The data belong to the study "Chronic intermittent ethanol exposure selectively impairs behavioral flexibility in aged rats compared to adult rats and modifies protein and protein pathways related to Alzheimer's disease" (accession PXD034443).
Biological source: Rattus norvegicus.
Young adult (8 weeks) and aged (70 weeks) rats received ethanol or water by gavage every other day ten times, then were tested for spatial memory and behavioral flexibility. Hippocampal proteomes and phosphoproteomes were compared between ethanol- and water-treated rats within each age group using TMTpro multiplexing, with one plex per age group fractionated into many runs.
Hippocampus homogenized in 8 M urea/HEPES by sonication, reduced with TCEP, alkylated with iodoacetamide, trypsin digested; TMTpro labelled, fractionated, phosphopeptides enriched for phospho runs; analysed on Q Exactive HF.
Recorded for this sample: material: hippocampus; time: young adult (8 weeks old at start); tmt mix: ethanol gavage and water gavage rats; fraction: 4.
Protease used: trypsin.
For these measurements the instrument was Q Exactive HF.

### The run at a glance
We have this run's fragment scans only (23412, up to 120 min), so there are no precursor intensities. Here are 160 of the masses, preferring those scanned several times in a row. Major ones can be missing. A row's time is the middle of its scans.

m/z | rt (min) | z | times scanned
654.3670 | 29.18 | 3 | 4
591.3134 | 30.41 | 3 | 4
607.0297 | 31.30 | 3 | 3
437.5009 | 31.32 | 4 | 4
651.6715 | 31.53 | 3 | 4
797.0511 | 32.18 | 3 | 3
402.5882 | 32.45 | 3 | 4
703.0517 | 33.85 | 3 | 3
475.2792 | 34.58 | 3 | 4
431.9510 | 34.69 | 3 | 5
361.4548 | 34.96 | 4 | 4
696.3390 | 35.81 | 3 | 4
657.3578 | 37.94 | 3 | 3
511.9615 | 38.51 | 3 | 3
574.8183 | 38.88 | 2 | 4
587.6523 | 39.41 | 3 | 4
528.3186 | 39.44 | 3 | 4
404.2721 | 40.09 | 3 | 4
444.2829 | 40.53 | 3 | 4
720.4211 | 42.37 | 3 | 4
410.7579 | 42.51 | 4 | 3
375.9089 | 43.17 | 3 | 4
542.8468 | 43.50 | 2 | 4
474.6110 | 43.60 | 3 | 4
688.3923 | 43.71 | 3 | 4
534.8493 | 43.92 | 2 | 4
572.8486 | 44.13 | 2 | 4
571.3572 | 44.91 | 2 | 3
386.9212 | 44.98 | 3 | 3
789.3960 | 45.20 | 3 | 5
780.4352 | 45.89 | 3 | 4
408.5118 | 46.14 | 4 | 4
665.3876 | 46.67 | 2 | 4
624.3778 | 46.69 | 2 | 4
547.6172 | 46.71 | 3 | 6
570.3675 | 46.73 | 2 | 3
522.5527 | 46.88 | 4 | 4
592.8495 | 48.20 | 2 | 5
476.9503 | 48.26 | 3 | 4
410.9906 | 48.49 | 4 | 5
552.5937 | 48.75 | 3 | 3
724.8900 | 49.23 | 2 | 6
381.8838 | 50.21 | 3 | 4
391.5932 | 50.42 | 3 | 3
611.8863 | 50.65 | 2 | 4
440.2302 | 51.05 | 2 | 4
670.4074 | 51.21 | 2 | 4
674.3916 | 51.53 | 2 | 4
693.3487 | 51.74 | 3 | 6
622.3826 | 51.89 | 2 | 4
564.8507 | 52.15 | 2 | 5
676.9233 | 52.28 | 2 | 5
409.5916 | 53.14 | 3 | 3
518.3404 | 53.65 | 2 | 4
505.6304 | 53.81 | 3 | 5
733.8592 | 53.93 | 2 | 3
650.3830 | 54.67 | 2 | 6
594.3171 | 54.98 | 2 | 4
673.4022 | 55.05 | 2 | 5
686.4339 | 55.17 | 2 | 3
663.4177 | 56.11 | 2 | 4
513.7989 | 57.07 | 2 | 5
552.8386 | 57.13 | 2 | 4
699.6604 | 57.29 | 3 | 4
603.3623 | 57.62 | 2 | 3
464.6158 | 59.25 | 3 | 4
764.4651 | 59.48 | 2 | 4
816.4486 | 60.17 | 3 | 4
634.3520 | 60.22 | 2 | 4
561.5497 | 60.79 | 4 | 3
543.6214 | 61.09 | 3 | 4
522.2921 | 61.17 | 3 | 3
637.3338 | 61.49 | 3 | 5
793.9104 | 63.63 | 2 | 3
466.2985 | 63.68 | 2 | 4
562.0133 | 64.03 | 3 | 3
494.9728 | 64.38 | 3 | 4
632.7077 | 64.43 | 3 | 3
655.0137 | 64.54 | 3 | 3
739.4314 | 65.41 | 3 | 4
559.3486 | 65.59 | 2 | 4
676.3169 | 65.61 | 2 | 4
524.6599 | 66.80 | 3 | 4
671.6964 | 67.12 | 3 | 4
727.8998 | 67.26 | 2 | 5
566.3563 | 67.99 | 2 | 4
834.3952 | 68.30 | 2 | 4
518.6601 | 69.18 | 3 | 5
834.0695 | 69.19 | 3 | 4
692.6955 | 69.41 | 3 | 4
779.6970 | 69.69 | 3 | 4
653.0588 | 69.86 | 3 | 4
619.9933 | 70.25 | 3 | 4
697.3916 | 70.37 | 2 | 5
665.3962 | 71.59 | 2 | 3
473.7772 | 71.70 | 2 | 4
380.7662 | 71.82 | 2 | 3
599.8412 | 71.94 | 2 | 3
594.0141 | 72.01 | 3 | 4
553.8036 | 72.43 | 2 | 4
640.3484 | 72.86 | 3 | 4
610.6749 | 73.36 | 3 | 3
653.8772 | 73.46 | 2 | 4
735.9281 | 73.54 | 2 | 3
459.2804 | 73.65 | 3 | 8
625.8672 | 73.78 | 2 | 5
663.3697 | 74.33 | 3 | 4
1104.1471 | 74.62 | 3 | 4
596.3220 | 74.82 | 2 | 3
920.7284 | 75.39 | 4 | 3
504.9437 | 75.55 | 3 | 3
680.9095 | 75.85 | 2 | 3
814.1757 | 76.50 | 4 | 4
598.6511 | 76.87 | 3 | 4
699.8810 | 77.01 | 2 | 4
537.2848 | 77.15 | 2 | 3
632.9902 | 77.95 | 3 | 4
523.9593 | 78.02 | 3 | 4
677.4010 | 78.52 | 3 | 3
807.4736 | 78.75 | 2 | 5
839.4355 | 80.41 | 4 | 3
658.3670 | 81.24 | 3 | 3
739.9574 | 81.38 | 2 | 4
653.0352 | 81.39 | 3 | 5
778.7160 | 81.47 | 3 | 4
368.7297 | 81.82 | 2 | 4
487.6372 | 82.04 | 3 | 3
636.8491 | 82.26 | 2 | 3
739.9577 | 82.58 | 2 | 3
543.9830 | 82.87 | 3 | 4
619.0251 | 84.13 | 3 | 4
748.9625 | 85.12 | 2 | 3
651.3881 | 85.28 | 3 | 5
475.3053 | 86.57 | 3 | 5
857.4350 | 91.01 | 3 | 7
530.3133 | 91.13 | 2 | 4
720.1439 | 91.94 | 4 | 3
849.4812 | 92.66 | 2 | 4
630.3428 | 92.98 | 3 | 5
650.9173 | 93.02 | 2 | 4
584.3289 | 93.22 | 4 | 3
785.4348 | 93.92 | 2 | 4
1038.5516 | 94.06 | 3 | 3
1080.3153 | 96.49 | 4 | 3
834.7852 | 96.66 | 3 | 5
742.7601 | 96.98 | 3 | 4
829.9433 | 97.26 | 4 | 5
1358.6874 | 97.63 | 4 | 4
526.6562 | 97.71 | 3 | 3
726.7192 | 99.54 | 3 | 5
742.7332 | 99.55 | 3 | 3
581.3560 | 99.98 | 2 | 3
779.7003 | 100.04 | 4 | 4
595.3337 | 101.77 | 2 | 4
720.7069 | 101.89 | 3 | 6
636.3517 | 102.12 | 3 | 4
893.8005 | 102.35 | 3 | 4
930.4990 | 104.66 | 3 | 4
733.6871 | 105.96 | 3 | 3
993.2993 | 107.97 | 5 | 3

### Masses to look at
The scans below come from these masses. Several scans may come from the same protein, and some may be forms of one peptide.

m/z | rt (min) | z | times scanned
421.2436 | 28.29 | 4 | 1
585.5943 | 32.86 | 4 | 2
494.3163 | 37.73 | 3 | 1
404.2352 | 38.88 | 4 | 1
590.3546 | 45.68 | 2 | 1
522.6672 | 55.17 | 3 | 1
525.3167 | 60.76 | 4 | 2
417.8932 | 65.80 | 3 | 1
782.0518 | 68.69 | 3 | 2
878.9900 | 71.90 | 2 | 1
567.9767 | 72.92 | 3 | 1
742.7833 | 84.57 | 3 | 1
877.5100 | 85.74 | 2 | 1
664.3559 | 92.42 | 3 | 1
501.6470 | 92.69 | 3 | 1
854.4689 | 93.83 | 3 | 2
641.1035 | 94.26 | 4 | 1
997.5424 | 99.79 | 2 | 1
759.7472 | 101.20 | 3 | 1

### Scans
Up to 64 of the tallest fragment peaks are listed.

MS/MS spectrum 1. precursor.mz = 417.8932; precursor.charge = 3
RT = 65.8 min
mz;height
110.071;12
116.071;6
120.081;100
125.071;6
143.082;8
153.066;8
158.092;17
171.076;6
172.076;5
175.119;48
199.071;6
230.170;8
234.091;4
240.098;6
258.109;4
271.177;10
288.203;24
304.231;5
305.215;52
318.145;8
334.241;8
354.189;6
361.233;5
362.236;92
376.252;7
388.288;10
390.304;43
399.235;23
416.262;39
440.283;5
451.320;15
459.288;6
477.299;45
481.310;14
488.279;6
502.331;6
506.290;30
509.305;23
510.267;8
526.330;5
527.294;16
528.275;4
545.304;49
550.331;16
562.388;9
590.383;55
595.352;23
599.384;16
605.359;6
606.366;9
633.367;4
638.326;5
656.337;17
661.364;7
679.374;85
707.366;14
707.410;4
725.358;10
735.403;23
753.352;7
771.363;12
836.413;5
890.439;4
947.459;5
Sequence: (+304.21)-GFSE(-18.01)EQLR
Estimated confidence: 85%
Interpreted peaks:
m/z 175.119: y1
m/z 288.203: y2
m/z 416.262: y3
m/z 545.304: y4
m/z 656.337: y5
m/z 890.439: y7
m/z 362.236: b1
m/z 509.305: b2
m/z 707.366: b4
m/z 836.413: b5
m/z 158.092: y1-NH3
m/z 271.177: y2-NH3
m/z 399.235: y3-NH3
m/z 527.294: y4-H2O
m/z 528.275: y4-NH3
m/z 638.326: y5-H2O
m/z 725.358: y6-H2O
m/z 334.241: a1
m/z 481.310: a2
m/z 679.374: a4
m/z 171.076: internal-SE(-18.01)-CO
m/z 199.071: internal-SE(-18.01)
m/z 240.098: internal-EQ-H2O
m/z 258.109: internal-EQ
m/z 120.081: immonium F
m/z 305.215: whole tag

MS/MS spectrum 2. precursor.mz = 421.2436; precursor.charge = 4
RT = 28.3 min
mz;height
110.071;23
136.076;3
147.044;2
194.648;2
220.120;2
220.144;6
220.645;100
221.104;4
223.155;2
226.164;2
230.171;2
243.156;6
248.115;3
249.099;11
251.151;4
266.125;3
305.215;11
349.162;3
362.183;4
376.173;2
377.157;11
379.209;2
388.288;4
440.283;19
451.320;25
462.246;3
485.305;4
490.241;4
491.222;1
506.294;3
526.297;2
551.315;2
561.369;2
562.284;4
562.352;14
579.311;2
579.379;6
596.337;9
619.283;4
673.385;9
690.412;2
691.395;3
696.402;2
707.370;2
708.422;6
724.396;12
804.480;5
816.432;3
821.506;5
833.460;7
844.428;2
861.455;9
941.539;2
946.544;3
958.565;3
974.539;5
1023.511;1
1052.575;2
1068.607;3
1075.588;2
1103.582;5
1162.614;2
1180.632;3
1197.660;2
Sequence: (+304.21)-YQQHLEQK(+304.21)
Estimated confidence: 99%
Interpreted peaks:
m/z 451.320: y1
m/z 226.164: y1²⁺
m/z 579.379: y2
m/z 708.422: y3
m/z 821.506: y4
m/z 958.565: y5
m/z 596.337: b2
m/z 724.396: b3
m/z 861.455: b4
m/z 974.539: b5
m/z 1103.582: b6
m/z 561.369: y2-H2O
m/z 562.352: y2-NH3
m/z 690.412: y3-H2O
m/z 691.395: y3-NH3
m/z 804.480: y4-NH3
m/z 941.539: y5-NH3
m/z 1068.607: y6-H2O
m/z 1197.660: y7-NH3
m/z 579.311: b2-NH3
m/z 707.370: b3-NH3
m/z 844.428: b4-NH3
m/z 440.283: a1
m/z 696.402: a3
m/z 833.460: a4
m/z 946.544: a5
m/z 1075.588: a6
m/z 223.155: internal-HL-CO
m/z 251.151: internal-HL
m/z 266.125: internal-QH
m/z 379.209: internal-QHL
m/z 110.071: immonium H
m/z 136.076: immonium Y
m/z 305.215: whole tag

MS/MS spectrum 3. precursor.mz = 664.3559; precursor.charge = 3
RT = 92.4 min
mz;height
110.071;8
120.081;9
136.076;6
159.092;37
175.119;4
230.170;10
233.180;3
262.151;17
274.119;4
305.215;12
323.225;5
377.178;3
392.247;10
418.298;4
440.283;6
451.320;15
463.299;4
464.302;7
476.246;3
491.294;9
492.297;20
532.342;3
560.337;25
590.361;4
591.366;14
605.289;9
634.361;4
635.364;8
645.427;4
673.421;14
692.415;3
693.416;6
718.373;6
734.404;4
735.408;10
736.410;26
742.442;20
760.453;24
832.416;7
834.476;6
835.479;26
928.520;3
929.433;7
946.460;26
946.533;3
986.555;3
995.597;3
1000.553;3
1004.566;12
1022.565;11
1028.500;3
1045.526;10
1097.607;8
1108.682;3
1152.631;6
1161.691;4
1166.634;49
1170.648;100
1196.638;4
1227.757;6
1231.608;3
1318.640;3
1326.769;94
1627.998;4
Sequence: (+304.21)-SPAISWVNNLEVDSR
Estimated confidence: 99%
Interpreted peaks:
m/z 175.119: y1
m/z 262.151: y2
m/z 377.178: y3
m/z 476.246: y4
m/z 605.289: y5
m/z 718.373: y6
m/z 832.416: y7
m/z 946.460: y8
m/z 1045.526: y9
m/z 1231.608: y10
m/z 1318.640: y11
m/z 392.247: b1
m/z 560.337: b3
m/z 673.421: b4
m/z 760.453: b5
m/z 946.533: b6
m/z 929.433: y8-NH3
m/z 1028.500: y9-NH3
m/z 742.442: b5-H2O
m/z 928.520: b6-H2O
m/z 532.342: a3
m/z 645.427: a4
m/z 159.092: immonium W
m/z 305.215: whole tag

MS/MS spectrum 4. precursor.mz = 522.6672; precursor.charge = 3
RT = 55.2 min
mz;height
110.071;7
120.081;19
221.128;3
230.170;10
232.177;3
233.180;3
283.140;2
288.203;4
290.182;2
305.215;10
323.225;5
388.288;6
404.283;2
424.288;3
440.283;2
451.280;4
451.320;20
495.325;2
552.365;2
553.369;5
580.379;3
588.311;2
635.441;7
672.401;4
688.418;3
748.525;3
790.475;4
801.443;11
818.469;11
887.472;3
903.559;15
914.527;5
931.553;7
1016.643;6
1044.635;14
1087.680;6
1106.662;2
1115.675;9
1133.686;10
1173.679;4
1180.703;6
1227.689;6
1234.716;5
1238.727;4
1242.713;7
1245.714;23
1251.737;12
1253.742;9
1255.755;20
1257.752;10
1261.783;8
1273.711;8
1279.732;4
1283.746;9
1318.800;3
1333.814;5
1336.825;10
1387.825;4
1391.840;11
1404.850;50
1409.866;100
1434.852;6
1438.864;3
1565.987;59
Sequence: (+304.21)-VREEILAK(+304.21)
Estimated confidence: 90%
Interpreted peaks:
m/z 451.320: y1
m/z 635.441: y3
m/z 748.525: y4
m/z 404.283: b1
m/z 818.469: b4
m/z 931.553: b5
m/z 1044.635: b6
m/z 1115.675: b7
m/z 672.401: b3-NH3
m/z 801.443: b4-NH3
m/z 914.527: b5-NH3
m/z 790.475: a4
m/z 903.559: a5
m/z 1016.643: a6
m/z 1087.680: a7
m/z 1565.987: prec
m/z 305.215: whole tag

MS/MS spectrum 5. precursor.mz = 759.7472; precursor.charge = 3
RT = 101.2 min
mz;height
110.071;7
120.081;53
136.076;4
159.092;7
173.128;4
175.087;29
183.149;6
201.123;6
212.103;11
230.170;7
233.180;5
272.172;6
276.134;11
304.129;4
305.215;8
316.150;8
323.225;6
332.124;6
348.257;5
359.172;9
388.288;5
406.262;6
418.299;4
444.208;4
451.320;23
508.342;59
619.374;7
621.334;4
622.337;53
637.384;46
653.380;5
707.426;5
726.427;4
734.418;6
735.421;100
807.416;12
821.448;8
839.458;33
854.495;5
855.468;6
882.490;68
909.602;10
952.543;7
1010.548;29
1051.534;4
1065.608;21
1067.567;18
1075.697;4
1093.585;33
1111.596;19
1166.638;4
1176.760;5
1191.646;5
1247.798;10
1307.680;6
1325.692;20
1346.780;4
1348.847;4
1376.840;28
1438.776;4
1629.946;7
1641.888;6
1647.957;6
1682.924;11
Sequence: (+304.21)-TTDIFQTVDLW(+15.99)EGK(+304.21)
Estimated confidence: 75%
Interpreted peaks:
m/z 451.320: y1
m/z 508.342: y2
m/z 637.384: y3
m/z 839.458: y4
m/z 952.543: y5
m/z 1067.567: y6
m/z 1166.638: y7
m/z 406.262: b1
m/z 622.337: b3
m/z 735.421: b4
m/z 882.490: b5
m/z 1010.548: b6
m/z 1111.596: b7
m/z 1325.692: b9
m/z 1438.776: b10
m/z 619.374: y3-H2O
m/z 821.448: y4-H2O
m/z 1093.585: b7-H2O
m/z 1307.680: b9-H2O
m/z 707.426: a4
m/z 854.495: a5
m/z 173.128: internal-TV-CO
m/z 201.123: internal-TV
m/z 276.134: internal-FQ
m/z 304.129: internal-W(+15.99)E-CO
m/z 316.150: internal-TVD
m/z 332.124: internal-W(+15.99)E
m/z 444.208: internal-QTVD
m/z 120.081: immonium F
m/z 159.092: immonium W
m/z 305.215: whole tag

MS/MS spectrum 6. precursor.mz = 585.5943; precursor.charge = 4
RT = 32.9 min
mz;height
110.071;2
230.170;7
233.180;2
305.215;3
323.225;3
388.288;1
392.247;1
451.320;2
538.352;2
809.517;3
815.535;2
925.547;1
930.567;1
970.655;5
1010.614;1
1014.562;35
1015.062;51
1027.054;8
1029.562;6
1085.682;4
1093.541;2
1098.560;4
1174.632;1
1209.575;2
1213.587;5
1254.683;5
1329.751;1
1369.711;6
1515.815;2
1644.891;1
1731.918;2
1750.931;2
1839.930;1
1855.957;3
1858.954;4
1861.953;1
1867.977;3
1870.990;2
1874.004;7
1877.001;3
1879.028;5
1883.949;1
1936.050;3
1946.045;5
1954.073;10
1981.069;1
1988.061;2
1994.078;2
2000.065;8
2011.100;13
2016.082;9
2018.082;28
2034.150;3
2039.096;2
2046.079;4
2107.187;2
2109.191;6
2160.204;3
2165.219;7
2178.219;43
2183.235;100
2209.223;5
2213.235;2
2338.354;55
Sequence: (+304.21)-SK(+304.21)GEEDDK(+304.21)SK(+304.21)
Estimated confidence: 90%
Interpreted peaks:
m/z 451.320: y1
m/z 538.352: y2
m/z 970.655: y3
m/z 1085.682: y4
m/z 1329.751: y6
m/z 1515.815: y8
m/z 392.247: b1
m/z 1010.614: b4
m/z 1254.683: b6
m/z 1369.711: b7
m/z 305.215: whole tag

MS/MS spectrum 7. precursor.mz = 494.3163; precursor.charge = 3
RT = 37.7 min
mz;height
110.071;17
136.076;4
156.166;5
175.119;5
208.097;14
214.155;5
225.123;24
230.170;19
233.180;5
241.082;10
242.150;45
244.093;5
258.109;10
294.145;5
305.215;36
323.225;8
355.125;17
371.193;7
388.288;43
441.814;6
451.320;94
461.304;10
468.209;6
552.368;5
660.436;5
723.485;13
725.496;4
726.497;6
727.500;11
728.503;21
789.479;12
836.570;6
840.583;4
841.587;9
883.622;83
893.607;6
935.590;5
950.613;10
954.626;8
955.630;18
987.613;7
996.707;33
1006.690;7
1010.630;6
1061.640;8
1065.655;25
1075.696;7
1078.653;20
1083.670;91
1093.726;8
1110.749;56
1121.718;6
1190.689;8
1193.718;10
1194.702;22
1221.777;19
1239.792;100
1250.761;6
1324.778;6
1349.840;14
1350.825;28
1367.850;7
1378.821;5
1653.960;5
Sequence: LQENLK(+304.21)K(+304.21)
Estimated confidence: 99%
Interpreted peaks:
m/z 451.320: y1
m/z 883.622: y2
m/z 996.707: y3
m/z 1110.749: y4
m/z 1239.792: y5
m/z 1367.850: y6
m/z 242.150: b2
m/z 371.193: b3
m/z 1093.726: y4-NH3
m/z 1221.777: y5-H2O
m/z 1349.840: y6-H2O
m/z 1350.825: y6-NH3
m/z 225.123: b2-NH3
m/z 468.209: b4-NH3
m/z 214.155: a2
m/z 244.093: internal-EN
m/z 258.109: internal-QE
m/z 660.436: internal-NLK(+304.21)
m/z 789.479: internal-ENLK(+304.21)
m/z 305.215: whole tag

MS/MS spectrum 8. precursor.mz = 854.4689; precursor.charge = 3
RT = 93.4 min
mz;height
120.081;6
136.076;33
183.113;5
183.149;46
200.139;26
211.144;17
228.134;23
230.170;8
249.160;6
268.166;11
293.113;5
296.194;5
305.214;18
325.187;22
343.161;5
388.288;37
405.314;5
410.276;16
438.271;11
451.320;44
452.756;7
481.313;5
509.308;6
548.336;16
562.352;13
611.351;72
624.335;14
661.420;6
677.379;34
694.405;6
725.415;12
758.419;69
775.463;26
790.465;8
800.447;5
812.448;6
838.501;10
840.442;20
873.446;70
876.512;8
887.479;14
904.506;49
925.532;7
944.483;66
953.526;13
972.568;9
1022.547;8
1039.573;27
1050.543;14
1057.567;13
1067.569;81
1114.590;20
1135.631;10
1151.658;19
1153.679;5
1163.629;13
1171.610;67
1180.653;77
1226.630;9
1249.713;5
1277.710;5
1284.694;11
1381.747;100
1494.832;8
Sequence: NLDK(+304.21)EYLPIGGLADFC(+57.02)K(+304.21)
Estimated confidence: 99%
Interpreted peaks:
m/z 451.320: y1
m/z 611.351: y2
m/z 758.419: y3
m/z 873.446: y4
m/z 944.483: y5
m/z 1057.567: y6
m/z 1114.590: y7
m/z 1171.610: y8
m/z 1284.694: y9
m/z 1381.747: y10
m/z 1494.832: y11
m/z 228.134: b2
m/z 343.161: b3
m/z 775.463: b4
m/z 904.506: b5
m/z 452.756: b5²⁺
m/z 1067.569: b6
m/z 1180.653: b7
m/z 1277.710: b8
m/z 887.479: b5-NH3
m/z 1050.543: b6-NH3
m/z 1163.629: b7-NH3
m/z 200.139: a2
m/z 876.512: a5
m/z 1039.573: a6
m/z 1249.713: a8
m/z 183.149: internal-LP-CO
m/z 211.144: internal-LP
m/z 268.166: internal-PIG
m/z 293.113: internal-EY
m/z 325.187: internal-PIGG
m/z 438.271: internal-PIGGL
m/z 509.308: internal-PIGGLA
m/z 548.336: internal-DK(+304.21)
m/z 562.352: internal-K(+304.21)E
m/z 661.420: internal-LDK(+304.21)
m/z 677.379: internal-DK(+304.21)E
m/z 725.415: internal-K(+304.21)EY
m/z 790.465: internal-LDK(+304.21)E
m/z 838.501: internal-K(+304.21)EYL
m/z 840.442: internal-DK(+304.21)EY
m/z 120.081: immonium F
m/z 136.076: immonium Y
m/z 305.214: whole tag

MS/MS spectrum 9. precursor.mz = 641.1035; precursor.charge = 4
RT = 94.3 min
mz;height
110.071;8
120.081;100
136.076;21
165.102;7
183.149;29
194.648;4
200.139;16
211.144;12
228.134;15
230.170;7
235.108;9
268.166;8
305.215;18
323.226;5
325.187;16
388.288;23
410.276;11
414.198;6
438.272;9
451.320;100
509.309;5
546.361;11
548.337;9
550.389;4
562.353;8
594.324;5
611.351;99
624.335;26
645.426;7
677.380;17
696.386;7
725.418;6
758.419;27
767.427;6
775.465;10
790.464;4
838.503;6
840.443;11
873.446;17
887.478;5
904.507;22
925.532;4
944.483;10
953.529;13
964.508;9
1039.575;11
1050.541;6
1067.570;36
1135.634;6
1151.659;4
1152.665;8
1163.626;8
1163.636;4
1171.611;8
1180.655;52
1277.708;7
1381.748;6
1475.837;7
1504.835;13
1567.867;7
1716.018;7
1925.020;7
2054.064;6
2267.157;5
Same neutral mass as scan 8, in a different charge state. Recurring here: scan 8's b8, y1, y2, y3, y4, y5, y8 and y10.
Sequence: NLDK(+304.21)EYLPIGGLADFC(+57.02)K(+304.21)
Estimated confidence: 99%
Interpreted peaks:
m/z 451.320: y1
m/z 611.351: y2
m/z 758.419: y3
m/z 873.446: y4
m/z 944.483: y5
m/z 1171.611: y8
m/z 1381.748: y10
m/z 228.134: b2
m/z 775.465: b4
m/z 904.507: b5
m/z 1067.570: b6
m/z 1180.655: b7
m/z 1277.708: b8
m/z 1504.835: b11
m/z 594.324: y2-NH3
m/z 887.478: b5-NH3
m/z 1050.541: b6-NH3
m/z 1163.626: b7-NH3
m/z 200.139: a2
m/z 1039.575: a6
m/z 1152.665: a7
m/z 183.149: internal-LP-CO
m/z 211.144: internal-LP
m/z 268.166: internal-PIG
m/z 325.187: internal-PIGG
m/z 438.272: internal-PIGGL
m/z 509.309: internal-PIGGLA
m/z 548.337: internal-DK(+304.21)
m/z 562.353: internal-K(+304.21)E
m/z 677.380: internal-DK(+304.21)E
m/z 725.418: internal-K(+304.21)EY
m/z 790.464: internal-LDK(+304.21)E
m/z 838.503: internal-K(+304.21)EYL
m/z 840.443: internal-DK(+304.21)EY
m/z 120.081: immonium F
m/z 136.076: immonium Y
m/z 305.215: whole tag

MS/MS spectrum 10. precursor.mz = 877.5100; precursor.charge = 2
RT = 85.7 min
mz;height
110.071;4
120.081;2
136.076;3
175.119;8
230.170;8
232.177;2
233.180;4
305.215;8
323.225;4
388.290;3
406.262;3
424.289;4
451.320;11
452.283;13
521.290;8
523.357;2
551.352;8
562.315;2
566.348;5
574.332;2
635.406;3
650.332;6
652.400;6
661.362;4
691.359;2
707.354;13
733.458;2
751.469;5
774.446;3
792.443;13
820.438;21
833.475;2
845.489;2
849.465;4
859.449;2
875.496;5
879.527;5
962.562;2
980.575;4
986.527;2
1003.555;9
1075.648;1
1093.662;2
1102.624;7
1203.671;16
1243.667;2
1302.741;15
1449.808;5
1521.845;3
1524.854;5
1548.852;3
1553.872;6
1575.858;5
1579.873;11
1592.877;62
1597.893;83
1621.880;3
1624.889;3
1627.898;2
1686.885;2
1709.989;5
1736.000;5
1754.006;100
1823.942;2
Sequence: (+304.21)-FVTVQTISGTGALR
Estimated confidence: 99%
Interpreted peaks:
m/z 175.119: y1
m/z 574.332: y6
m/z 661.362: y7
m/z 774.446: y8
m/z 875.496: y9
m/z 1003.555: y10
m/z 1102.624: y11
m/z 1203.671: y12
m/z 1302.741: y13
m/z 452.283: b1
m/z 551.352: b2
m/z 652.400: b3
m/z 751.469: b4
m/z 879.527: b5
m/z 980.575: b6
m/z 1093.662: b7
m/z 986.527: y10-NH3
m/z 733.458: b4-H2O
m/z 962.562: b6-H2O
m/z 1075.648: b7-H2O
m/z 424.289: a1
m/z 523.357: a2
m/z 1754.006: prec
m/z 120.081: immonium F
m/z 305.215: whole tag

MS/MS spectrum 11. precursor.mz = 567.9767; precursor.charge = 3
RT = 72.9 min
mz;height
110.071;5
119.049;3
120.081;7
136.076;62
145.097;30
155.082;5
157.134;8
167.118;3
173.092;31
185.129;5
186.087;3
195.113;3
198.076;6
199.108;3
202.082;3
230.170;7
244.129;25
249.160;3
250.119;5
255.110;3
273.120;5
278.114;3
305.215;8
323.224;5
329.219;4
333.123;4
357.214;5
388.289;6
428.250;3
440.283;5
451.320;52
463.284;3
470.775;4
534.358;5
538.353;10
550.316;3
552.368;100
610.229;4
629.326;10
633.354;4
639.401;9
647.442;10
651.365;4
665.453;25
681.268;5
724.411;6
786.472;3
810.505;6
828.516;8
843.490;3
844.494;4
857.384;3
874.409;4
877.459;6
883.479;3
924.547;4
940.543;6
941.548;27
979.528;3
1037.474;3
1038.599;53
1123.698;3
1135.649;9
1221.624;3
Sequence: TAAIANSMNYLTK(+304.21)
Estimated confidence: 99%
Interpreted peaks:
m/z 451.320: y1
m/z 552.368: y2
m/z 665.453: y3
m/z 828.516: y4
m/z 173.092: b2
m/z 244.129: b3
m/z 357.214: b4
m/z 428.250: b5
m/z 629.326: b7
m/z 874.409: b9
m/z 1037.474: b10
m/z 534.358: y2-H2O
m/z 647.442: y3-H2O
m/z 810.505: y4-H2O
m/z 924.547: y5-H2O
m/z 155.082: b2-H2O
m/z 857.384: b9-NH3
m/z 145.097: a2
m/z 329.219: a4
m/z 157.134: internal-AI-CO
m/z 185.129: internal-AI
m/z 186.087: internal-AN
m/z 202.082: internal-NS
m/z 250.119: internal-NY-CO
m/z 255.110: internal-ANS-H2O
m/z 273.120: internal-ANS
m/z 278.114: internal-NY
m/z 333.123: internal-NSM
m/z 136.076: immonium Y
m/z 305.215: whole tag

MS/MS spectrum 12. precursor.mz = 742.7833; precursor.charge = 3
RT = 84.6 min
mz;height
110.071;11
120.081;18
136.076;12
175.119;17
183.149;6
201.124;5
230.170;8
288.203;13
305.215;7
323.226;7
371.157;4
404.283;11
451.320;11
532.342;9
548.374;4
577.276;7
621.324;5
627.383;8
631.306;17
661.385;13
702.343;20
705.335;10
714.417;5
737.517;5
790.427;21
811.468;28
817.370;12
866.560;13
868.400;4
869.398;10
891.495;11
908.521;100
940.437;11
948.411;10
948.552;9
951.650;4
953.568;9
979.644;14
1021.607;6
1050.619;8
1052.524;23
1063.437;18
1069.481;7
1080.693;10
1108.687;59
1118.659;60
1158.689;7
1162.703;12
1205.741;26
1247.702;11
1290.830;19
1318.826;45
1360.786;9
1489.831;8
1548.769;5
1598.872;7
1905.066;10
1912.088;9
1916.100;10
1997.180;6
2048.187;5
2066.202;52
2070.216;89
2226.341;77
Sequence: (+304.21)-K(+304.21)ELEPLPPSPLELR
Estimated confidence: 99%
Interpreted peaks:
m/z 175.119: y1
m/z 288.203: y2
m/z 627.383: y5
m/z 714.417: y6
m/z 811.468: y7
m/z 908.521: y8
m/z 1021.607: y9
m/z 1118.659: y10
m/z 1247.702: y11
m/z 1360.786: y12
m/z 1489.831: y13
m/z 737.517: b1
m/z 866.560: b2
m/z 979.644: b3
m/z 1108.687: b4
m/z 1205.741: b5
m/z 1318.826: b6
m/z 891.495: y8-NH3
m/z 951.650: a3
m/z 1080.693: a4
m/z 1290.830: a6
m/z 2226.341: prec
m/z 621.324: internal-PPSPLE
m/z 305.215: whole tag

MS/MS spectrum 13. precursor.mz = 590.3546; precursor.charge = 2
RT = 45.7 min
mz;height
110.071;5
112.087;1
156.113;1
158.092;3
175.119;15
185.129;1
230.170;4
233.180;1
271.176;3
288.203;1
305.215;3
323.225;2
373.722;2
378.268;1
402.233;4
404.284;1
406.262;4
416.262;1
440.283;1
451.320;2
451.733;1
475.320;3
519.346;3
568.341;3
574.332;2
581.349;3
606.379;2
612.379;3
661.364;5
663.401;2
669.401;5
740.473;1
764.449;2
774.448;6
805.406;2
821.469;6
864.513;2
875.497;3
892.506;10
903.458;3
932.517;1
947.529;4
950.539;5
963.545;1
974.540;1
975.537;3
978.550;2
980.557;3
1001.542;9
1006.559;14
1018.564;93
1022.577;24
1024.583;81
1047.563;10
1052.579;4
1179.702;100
Against scan 10, the neutral mass is about 574.31 Da lighter. Shared peaks include that scan's y1, y6, y7 and y8. Shifted by that mass: scan 10's b6 to 406.262 (b1 here), b7 to 519.346 (b2 here).
Sequence: (+304.21)-TISGTGALR
Estimated confidence: 90%
Interpreted peaks:
m/z 175.119: y1
m/z 288.203: y2
m/z 416.262: y4
m/z 574.332: y6
m/z 661.364: y7
m/z 774.448: y8
m/z 406.262: b1
m/z 519.346: b2
m/z 606.379: b3
m/z 663.401: b4
m/z 764.449: b5
m/z 821.469: b6
m/z 892.506: b7
m/z 158.092: y1-NH3
m/z 271.176: y2-NH3
m/z 378.268: a1
m/z 864.513: a7
m/z 581.349: prec-H2O²⁺
m/z 1179.702: prec
m/z 112.087: immonium R-NH3
m/z 305.215: whole tag

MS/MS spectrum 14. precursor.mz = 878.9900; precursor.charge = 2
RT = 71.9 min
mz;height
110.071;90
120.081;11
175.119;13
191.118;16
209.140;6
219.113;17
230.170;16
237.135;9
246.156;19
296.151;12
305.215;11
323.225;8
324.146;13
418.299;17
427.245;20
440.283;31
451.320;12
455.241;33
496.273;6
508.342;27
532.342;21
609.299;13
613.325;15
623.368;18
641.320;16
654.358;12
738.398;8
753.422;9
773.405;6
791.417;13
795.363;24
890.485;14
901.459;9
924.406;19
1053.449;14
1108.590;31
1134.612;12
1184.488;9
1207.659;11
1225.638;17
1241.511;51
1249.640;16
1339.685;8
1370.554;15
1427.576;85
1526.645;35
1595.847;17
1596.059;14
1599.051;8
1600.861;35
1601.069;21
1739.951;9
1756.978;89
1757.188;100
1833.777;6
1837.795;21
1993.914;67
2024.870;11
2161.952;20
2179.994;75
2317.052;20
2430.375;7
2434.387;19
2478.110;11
Sequence: (+304.21)-LNPNLYDN(+0.98)GK(+304.21)
Estimated confidence: 90%
Interpreted peaks:
m/z 451.320: y1
m/z 508.342: y2
m/z 623.368: y3
m/z 738.398: y4
m/z 901.459: y5
m/z 1225.638: y8
m/z 613.325: y8²⁺
m/z 1339.685: y9
m/z 418.299: b1
m/z 532.342: b2
m/z 1134.612: b7
m/z 1249.640: b8
m/z 1756.978: prec
m/z 305.215: whole tag

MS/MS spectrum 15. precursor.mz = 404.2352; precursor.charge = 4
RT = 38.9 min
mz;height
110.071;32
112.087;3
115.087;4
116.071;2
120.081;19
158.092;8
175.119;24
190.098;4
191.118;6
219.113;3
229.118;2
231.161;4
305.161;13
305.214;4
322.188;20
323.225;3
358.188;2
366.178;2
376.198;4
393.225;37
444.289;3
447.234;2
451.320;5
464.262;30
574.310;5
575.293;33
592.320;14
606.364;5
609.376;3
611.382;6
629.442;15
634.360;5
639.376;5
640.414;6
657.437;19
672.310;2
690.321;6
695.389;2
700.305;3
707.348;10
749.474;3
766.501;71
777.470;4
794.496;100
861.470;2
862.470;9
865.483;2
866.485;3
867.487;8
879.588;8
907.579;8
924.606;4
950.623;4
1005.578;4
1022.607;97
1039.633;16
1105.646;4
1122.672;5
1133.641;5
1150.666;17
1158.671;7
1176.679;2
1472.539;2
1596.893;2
Sequence: (+304.21)-RPVHLDQAAFR
Estimated confidence: 99%
Interpreted peaks:
m/z 175.119: y1
m/z 322.188: y2
m/z 393.225: y3
m/z 464.262: y4
m/z 592.320: y5
m/z 707.348: y6
m/z 231.161: b1²⁺
m/z 657.437: b3
m/z 794.496: b4
m/z 907.579: b5
m/z 1022.607: b6
m/z 1150.666: b7
m/z 158.092: y1-NH3
m/z 305.161: y2-NH3
m/z 376.198: y3-NH3
m/z 447.234: y4-NH3
m/z 575.293: y5-NH3
m/z 690.321: y6-NH3
m/z 640.414: b3-NH3
m/z 777.470: b4-NH3
m/z 1005.578: b6-NH3
m/z 1133.641: b7-NH3
m/z 629.442: a3
m/z 766.501: a4
m/z 879.588: a5
m/z 1122.672: a7
m/z 191.118: internal-AF-CO
m/z 219.113: internal-AF
m/z 229.118: internal-LD
m/z 366.178: internal-HLD
m/z 110.071: immonium H
m/z 112.087: immonium R-NH3
m/z 120.081: immonium F
m/z 305.214: whole tag

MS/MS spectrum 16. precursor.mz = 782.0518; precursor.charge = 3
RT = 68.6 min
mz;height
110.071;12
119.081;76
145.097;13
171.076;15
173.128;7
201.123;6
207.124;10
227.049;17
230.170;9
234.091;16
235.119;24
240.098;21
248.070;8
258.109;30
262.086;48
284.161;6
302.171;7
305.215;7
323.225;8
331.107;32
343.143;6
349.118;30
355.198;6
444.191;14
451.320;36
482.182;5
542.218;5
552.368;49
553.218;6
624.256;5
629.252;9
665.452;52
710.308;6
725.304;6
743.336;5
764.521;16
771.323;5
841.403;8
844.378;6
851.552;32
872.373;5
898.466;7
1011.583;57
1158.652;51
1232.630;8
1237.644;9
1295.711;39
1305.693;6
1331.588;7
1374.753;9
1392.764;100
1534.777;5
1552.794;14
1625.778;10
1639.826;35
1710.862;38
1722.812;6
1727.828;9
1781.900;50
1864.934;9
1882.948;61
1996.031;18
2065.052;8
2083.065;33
Sequence: TC(+57.02)SLTAASC(+57.02)PHFC(+57.02)SVLTK(+304.21)
Estimated confidence: 99%
Interpreted peaks:
m/z 451.320: y1
m/z 552.368: y2
m/z 665.452: y3
m/z 764.521: y4
m/z 851.552: y5
m/z 1011.583: y6
m/z 1158.652: y7
m/z 1295.711: y8
m/z 1392.764: y9
m/z 1552.794: y10
m/z 1639.826: y11
m/z 1710.862: y12
m/z 1781.900: y13
m/z 1882.948: y14
m/z 1996.031: y15
m/z 2083.065: y16
m/z 262.086: b2
m/z 349.118: b3
m/z 1374.753: y9-H2O
m/z 1534.777: y10-H2O
m/z 1864.934: y14-H2O
m/z 2065.052: y16-H2O
m/z 331.107: b3-H2O
m/z 444.191: b4-H2O
m/z 234.091: a2
m/z 173.128: internal-SL-CO
m/z 201.123: internal-SL
m/z 207.124: internal-PH-CO
m/z 235.119: internal-PH
m/z 248.070: internal-C(+57.02)S
m/z 284.161: internal-SLT-H2O
m/z 302.171: internal-SLT
m/z 482.182: internal-SC(+57.02)PH
m/z 542.218: internal-C(+57.02)PHF
m/z 629.252: internal-PHFC(+57.02)S
m/z 110.071: immonium H
m/z 305.215: whole tag

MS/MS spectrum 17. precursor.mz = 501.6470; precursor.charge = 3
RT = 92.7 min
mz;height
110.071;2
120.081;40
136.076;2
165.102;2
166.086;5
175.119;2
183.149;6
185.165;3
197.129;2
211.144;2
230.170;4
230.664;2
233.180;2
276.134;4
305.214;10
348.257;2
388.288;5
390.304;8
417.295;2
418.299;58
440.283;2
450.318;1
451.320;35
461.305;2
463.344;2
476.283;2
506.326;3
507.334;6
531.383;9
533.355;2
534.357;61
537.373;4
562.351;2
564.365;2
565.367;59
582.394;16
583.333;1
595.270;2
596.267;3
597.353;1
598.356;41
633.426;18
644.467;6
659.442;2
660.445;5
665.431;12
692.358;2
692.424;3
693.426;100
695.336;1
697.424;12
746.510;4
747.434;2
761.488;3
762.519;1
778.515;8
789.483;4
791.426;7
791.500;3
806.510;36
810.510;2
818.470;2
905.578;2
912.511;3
Sequence: (+304.21)-LFQLVM(+15.99)K(+304.21)
Estimated confidence: 99%
Interpreted peaks:
m/z 451.320: y1
m/z 598.356: y2
m/z 697.424: y3
m/z 810.510: y4
m/z 418.299: b1
m/z 565.367: b2
m/z 693.426: b3
m/z 806.510: b4
m/z 905.578: b5
m/z 534.357: y2-CH4SO
m/z 633.426: y3-CH4SO
m/z 746.510: y4-CH4SO
m/z 789.483: b4-NH3
m/z 390.304: a1
m/z 537.373: a2
m/z 665.431: a3
m/z 778.515: a4
m/z 276.134: internal-FQ
m/z 120.081: immonium F
m/z 305.214: whole tag

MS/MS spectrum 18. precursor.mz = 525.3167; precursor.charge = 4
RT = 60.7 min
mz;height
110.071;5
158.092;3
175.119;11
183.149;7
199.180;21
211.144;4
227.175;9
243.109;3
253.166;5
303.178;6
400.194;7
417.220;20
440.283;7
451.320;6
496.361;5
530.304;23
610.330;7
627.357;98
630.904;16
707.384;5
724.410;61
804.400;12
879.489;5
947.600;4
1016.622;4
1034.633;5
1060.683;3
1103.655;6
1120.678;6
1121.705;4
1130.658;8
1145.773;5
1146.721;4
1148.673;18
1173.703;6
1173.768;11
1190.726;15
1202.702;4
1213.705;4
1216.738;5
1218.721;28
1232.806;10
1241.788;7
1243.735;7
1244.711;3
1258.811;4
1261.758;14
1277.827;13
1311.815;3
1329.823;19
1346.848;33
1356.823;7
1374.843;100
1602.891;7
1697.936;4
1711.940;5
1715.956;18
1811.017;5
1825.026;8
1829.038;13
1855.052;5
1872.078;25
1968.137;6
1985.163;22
Sequence: (+304.21)-ILIRPLYSNPPLNGAR
Estimated confidence: 99%
Interpreted peaks:
m/z 175.119: y1
m/z 303.178: y3
m/z 417.220: y4
m/z 530.304: y5
m/z 627.357: y6
m/z 724.410: y7
m/z 1173.768: b7
m/z 630.904: b8²⁺
m/z 1374.843: b9
m/z 158.092: y1-NH3
m/z 400.194: y4-NH3
m/z 610.330: y6-NH3
m/z 707.384: y7-NH3
m/z 1356.823: b9-H2O
m/z 1145.773: a7
m/z 1346.848: a9
m/z 183.149: internal-PL-CO
m/z 199.180: internal-LI-CO
m/z 211.144: internal-PL
m/z 227.175: internal-LI
m/z 243.109: internal-NGA

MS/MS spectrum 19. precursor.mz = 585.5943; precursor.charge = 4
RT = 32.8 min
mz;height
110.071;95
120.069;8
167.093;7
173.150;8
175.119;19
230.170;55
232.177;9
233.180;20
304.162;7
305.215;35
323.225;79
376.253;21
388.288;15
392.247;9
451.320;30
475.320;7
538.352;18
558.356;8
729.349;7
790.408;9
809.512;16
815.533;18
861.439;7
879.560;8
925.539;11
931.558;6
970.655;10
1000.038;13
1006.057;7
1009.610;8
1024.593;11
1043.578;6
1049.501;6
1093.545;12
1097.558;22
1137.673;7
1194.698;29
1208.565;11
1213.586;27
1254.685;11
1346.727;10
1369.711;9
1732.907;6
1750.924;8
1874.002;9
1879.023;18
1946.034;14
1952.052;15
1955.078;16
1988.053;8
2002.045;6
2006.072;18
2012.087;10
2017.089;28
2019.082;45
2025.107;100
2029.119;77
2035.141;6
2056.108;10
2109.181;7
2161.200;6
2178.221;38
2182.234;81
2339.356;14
Same precursor as scan 6 and at about the same time. Recurring here: scan 6's b1, b6, b7, y1, y2 and y3.
Sequence: (+304.21)-SK(+304.21)GEEDDK(+304.21)SK(+304.21)
Estimated confidence: 90%
Interpreted peaks:
m/z 451.320: y1
m/z 538.352: y2
m/z 970.655: y3
m/z 392.247: b1
m/z 1254.685: b6
m/z 1369.711: b7
m/z 2339.356: prec
m/z 305.215: whole tag

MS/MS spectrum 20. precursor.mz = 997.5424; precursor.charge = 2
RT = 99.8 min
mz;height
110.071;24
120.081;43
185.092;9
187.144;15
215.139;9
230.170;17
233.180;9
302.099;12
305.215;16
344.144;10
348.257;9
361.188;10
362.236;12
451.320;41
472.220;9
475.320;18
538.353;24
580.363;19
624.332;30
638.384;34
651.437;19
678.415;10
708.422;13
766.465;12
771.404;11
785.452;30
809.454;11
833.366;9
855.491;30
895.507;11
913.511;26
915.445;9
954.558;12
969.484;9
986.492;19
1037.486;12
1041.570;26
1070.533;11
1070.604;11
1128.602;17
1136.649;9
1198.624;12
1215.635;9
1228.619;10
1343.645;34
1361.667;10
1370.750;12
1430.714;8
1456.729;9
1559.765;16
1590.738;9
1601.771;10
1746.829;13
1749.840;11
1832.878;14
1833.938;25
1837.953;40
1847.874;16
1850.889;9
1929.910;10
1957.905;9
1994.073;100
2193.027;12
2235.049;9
Sequence: (+304.21)-GFDFSGALEDISK(+304.21)
Estimated confidence: 99%
Interpreted peaks:
m/z 451.320: y1
m/z 538.353: y2
m/z 651.437: y3
m/z 766.465: y4
m/z 895.507: y5
m/z 1136.649: y8
m/z 1370.750: y10
m/z 362.236: b1
m/z 624.332: b3
m/z 771.404: b4
m/z 986.492: b7
m/z 1228.619: b9
m/z 1343.645: b10
m/z 1456.729: b11
m/z 1994.073: prec
m/z 120.081: immonium F
m/z 305.215: whole tag

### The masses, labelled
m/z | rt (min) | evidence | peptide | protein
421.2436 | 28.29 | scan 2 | (+304.21)-YQQHLEQK(+304.21) | Wdr47
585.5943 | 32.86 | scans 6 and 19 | (+304.21)-SK(+304.21)GEEDDK(+304.21)SK(+304.21) | Wdr47
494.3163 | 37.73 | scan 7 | LQENLK(+304.21)K(+304.21) | Ube2o
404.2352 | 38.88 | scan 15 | (+304.21)-RPVHLDQAAFR | Xrn2
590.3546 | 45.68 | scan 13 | (+304.21)-TISGTGALR | Got2
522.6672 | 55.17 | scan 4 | (+304.21)-VREEILAK(+304.21) | Xrn2
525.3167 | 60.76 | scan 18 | (+304.21)-ILIRPLYSNPPLNGAR | Got2
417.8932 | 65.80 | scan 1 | (+304.21)-GFSE(-18.01)EQLR | Tagln3
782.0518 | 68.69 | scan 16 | TC(+57.02)SLTAASC(+57.02)PHFC(+57.02)SVLTK(+304.21) | Rnh1
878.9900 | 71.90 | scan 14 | (+304.21)-LNPNLYDN(+0.98)GK(+304.21) | Ube2o
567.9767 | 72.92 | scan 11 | TAAIANSMNYLTK(+304.21) | Uggt1
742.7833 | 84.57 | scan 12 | (+304.21)-K(+304.21)ELEPLPPSPLELR | Adgrb1
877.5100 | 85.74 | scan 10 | (+304.21)-FVTVQTISGTGALR | Got2
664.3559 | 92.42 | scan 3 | (+304.21)-SPAISWVNNLEVDSR | Uggt1
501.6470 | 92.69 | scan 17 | (+304.21)-LFQLVM(+15.99)K(+304.21) | Wdr47
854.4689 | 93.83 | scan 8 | NLDK(+304.21)EYLPIGGLADFC(+57.02)K(+304.21) | Got2
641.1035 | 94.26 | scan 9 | NLDK(+304.21)EYLPIGGLADFC(+57.02)K(+304.21) | Got2
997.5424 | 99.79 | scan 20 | (+304.21)-GFDFSGALEDISK(+304.21) | Got2
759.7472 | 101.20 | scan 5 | (+304.21)-TTDIFQTVDLW(+15.99)EGK(+304.21) (uncertain) | Tagln3 (or a close relative), if the peptide is right

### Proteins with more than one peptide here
- Scans 2, 6, 17 and 19: 3 peptides of WD repeat domain 47 (Wdr47, G3V9M3). These scans cover residues 201-207, 445-452 and 594-603 of its 928 residues.
- Scans 3 and 11: 2 peptides of UDP-glucose:glycoprotein glucosyltransferase 1 (Uggt1, Q9JLA3). These scans cover residues 455-469 and 732-744 of its 1551 residues.
- Scans 4 and 15: 2 peptides of 5'-3' exoribonuclease (Xrn2, A6K799). These scans cover residues 135-142 and 806-816 of its 951 residues.
- Scans 7 and 14: 2 peptides of (E3-independent) E2 ubiquitin-conjugating enzyme (Ube2o, A0A8I6A0W6). These scans cover residues 860-866 and 1029-1038 of its 1291 residues.
- Scans 8, 9, 10, 13, 18 and 20: 5 peptides of Aspartate aminotransferase, mitochondrial (Got2, P00507). These scans cover residues 91-107, 126-139, 188-200 and 310-325 of its 430 residues.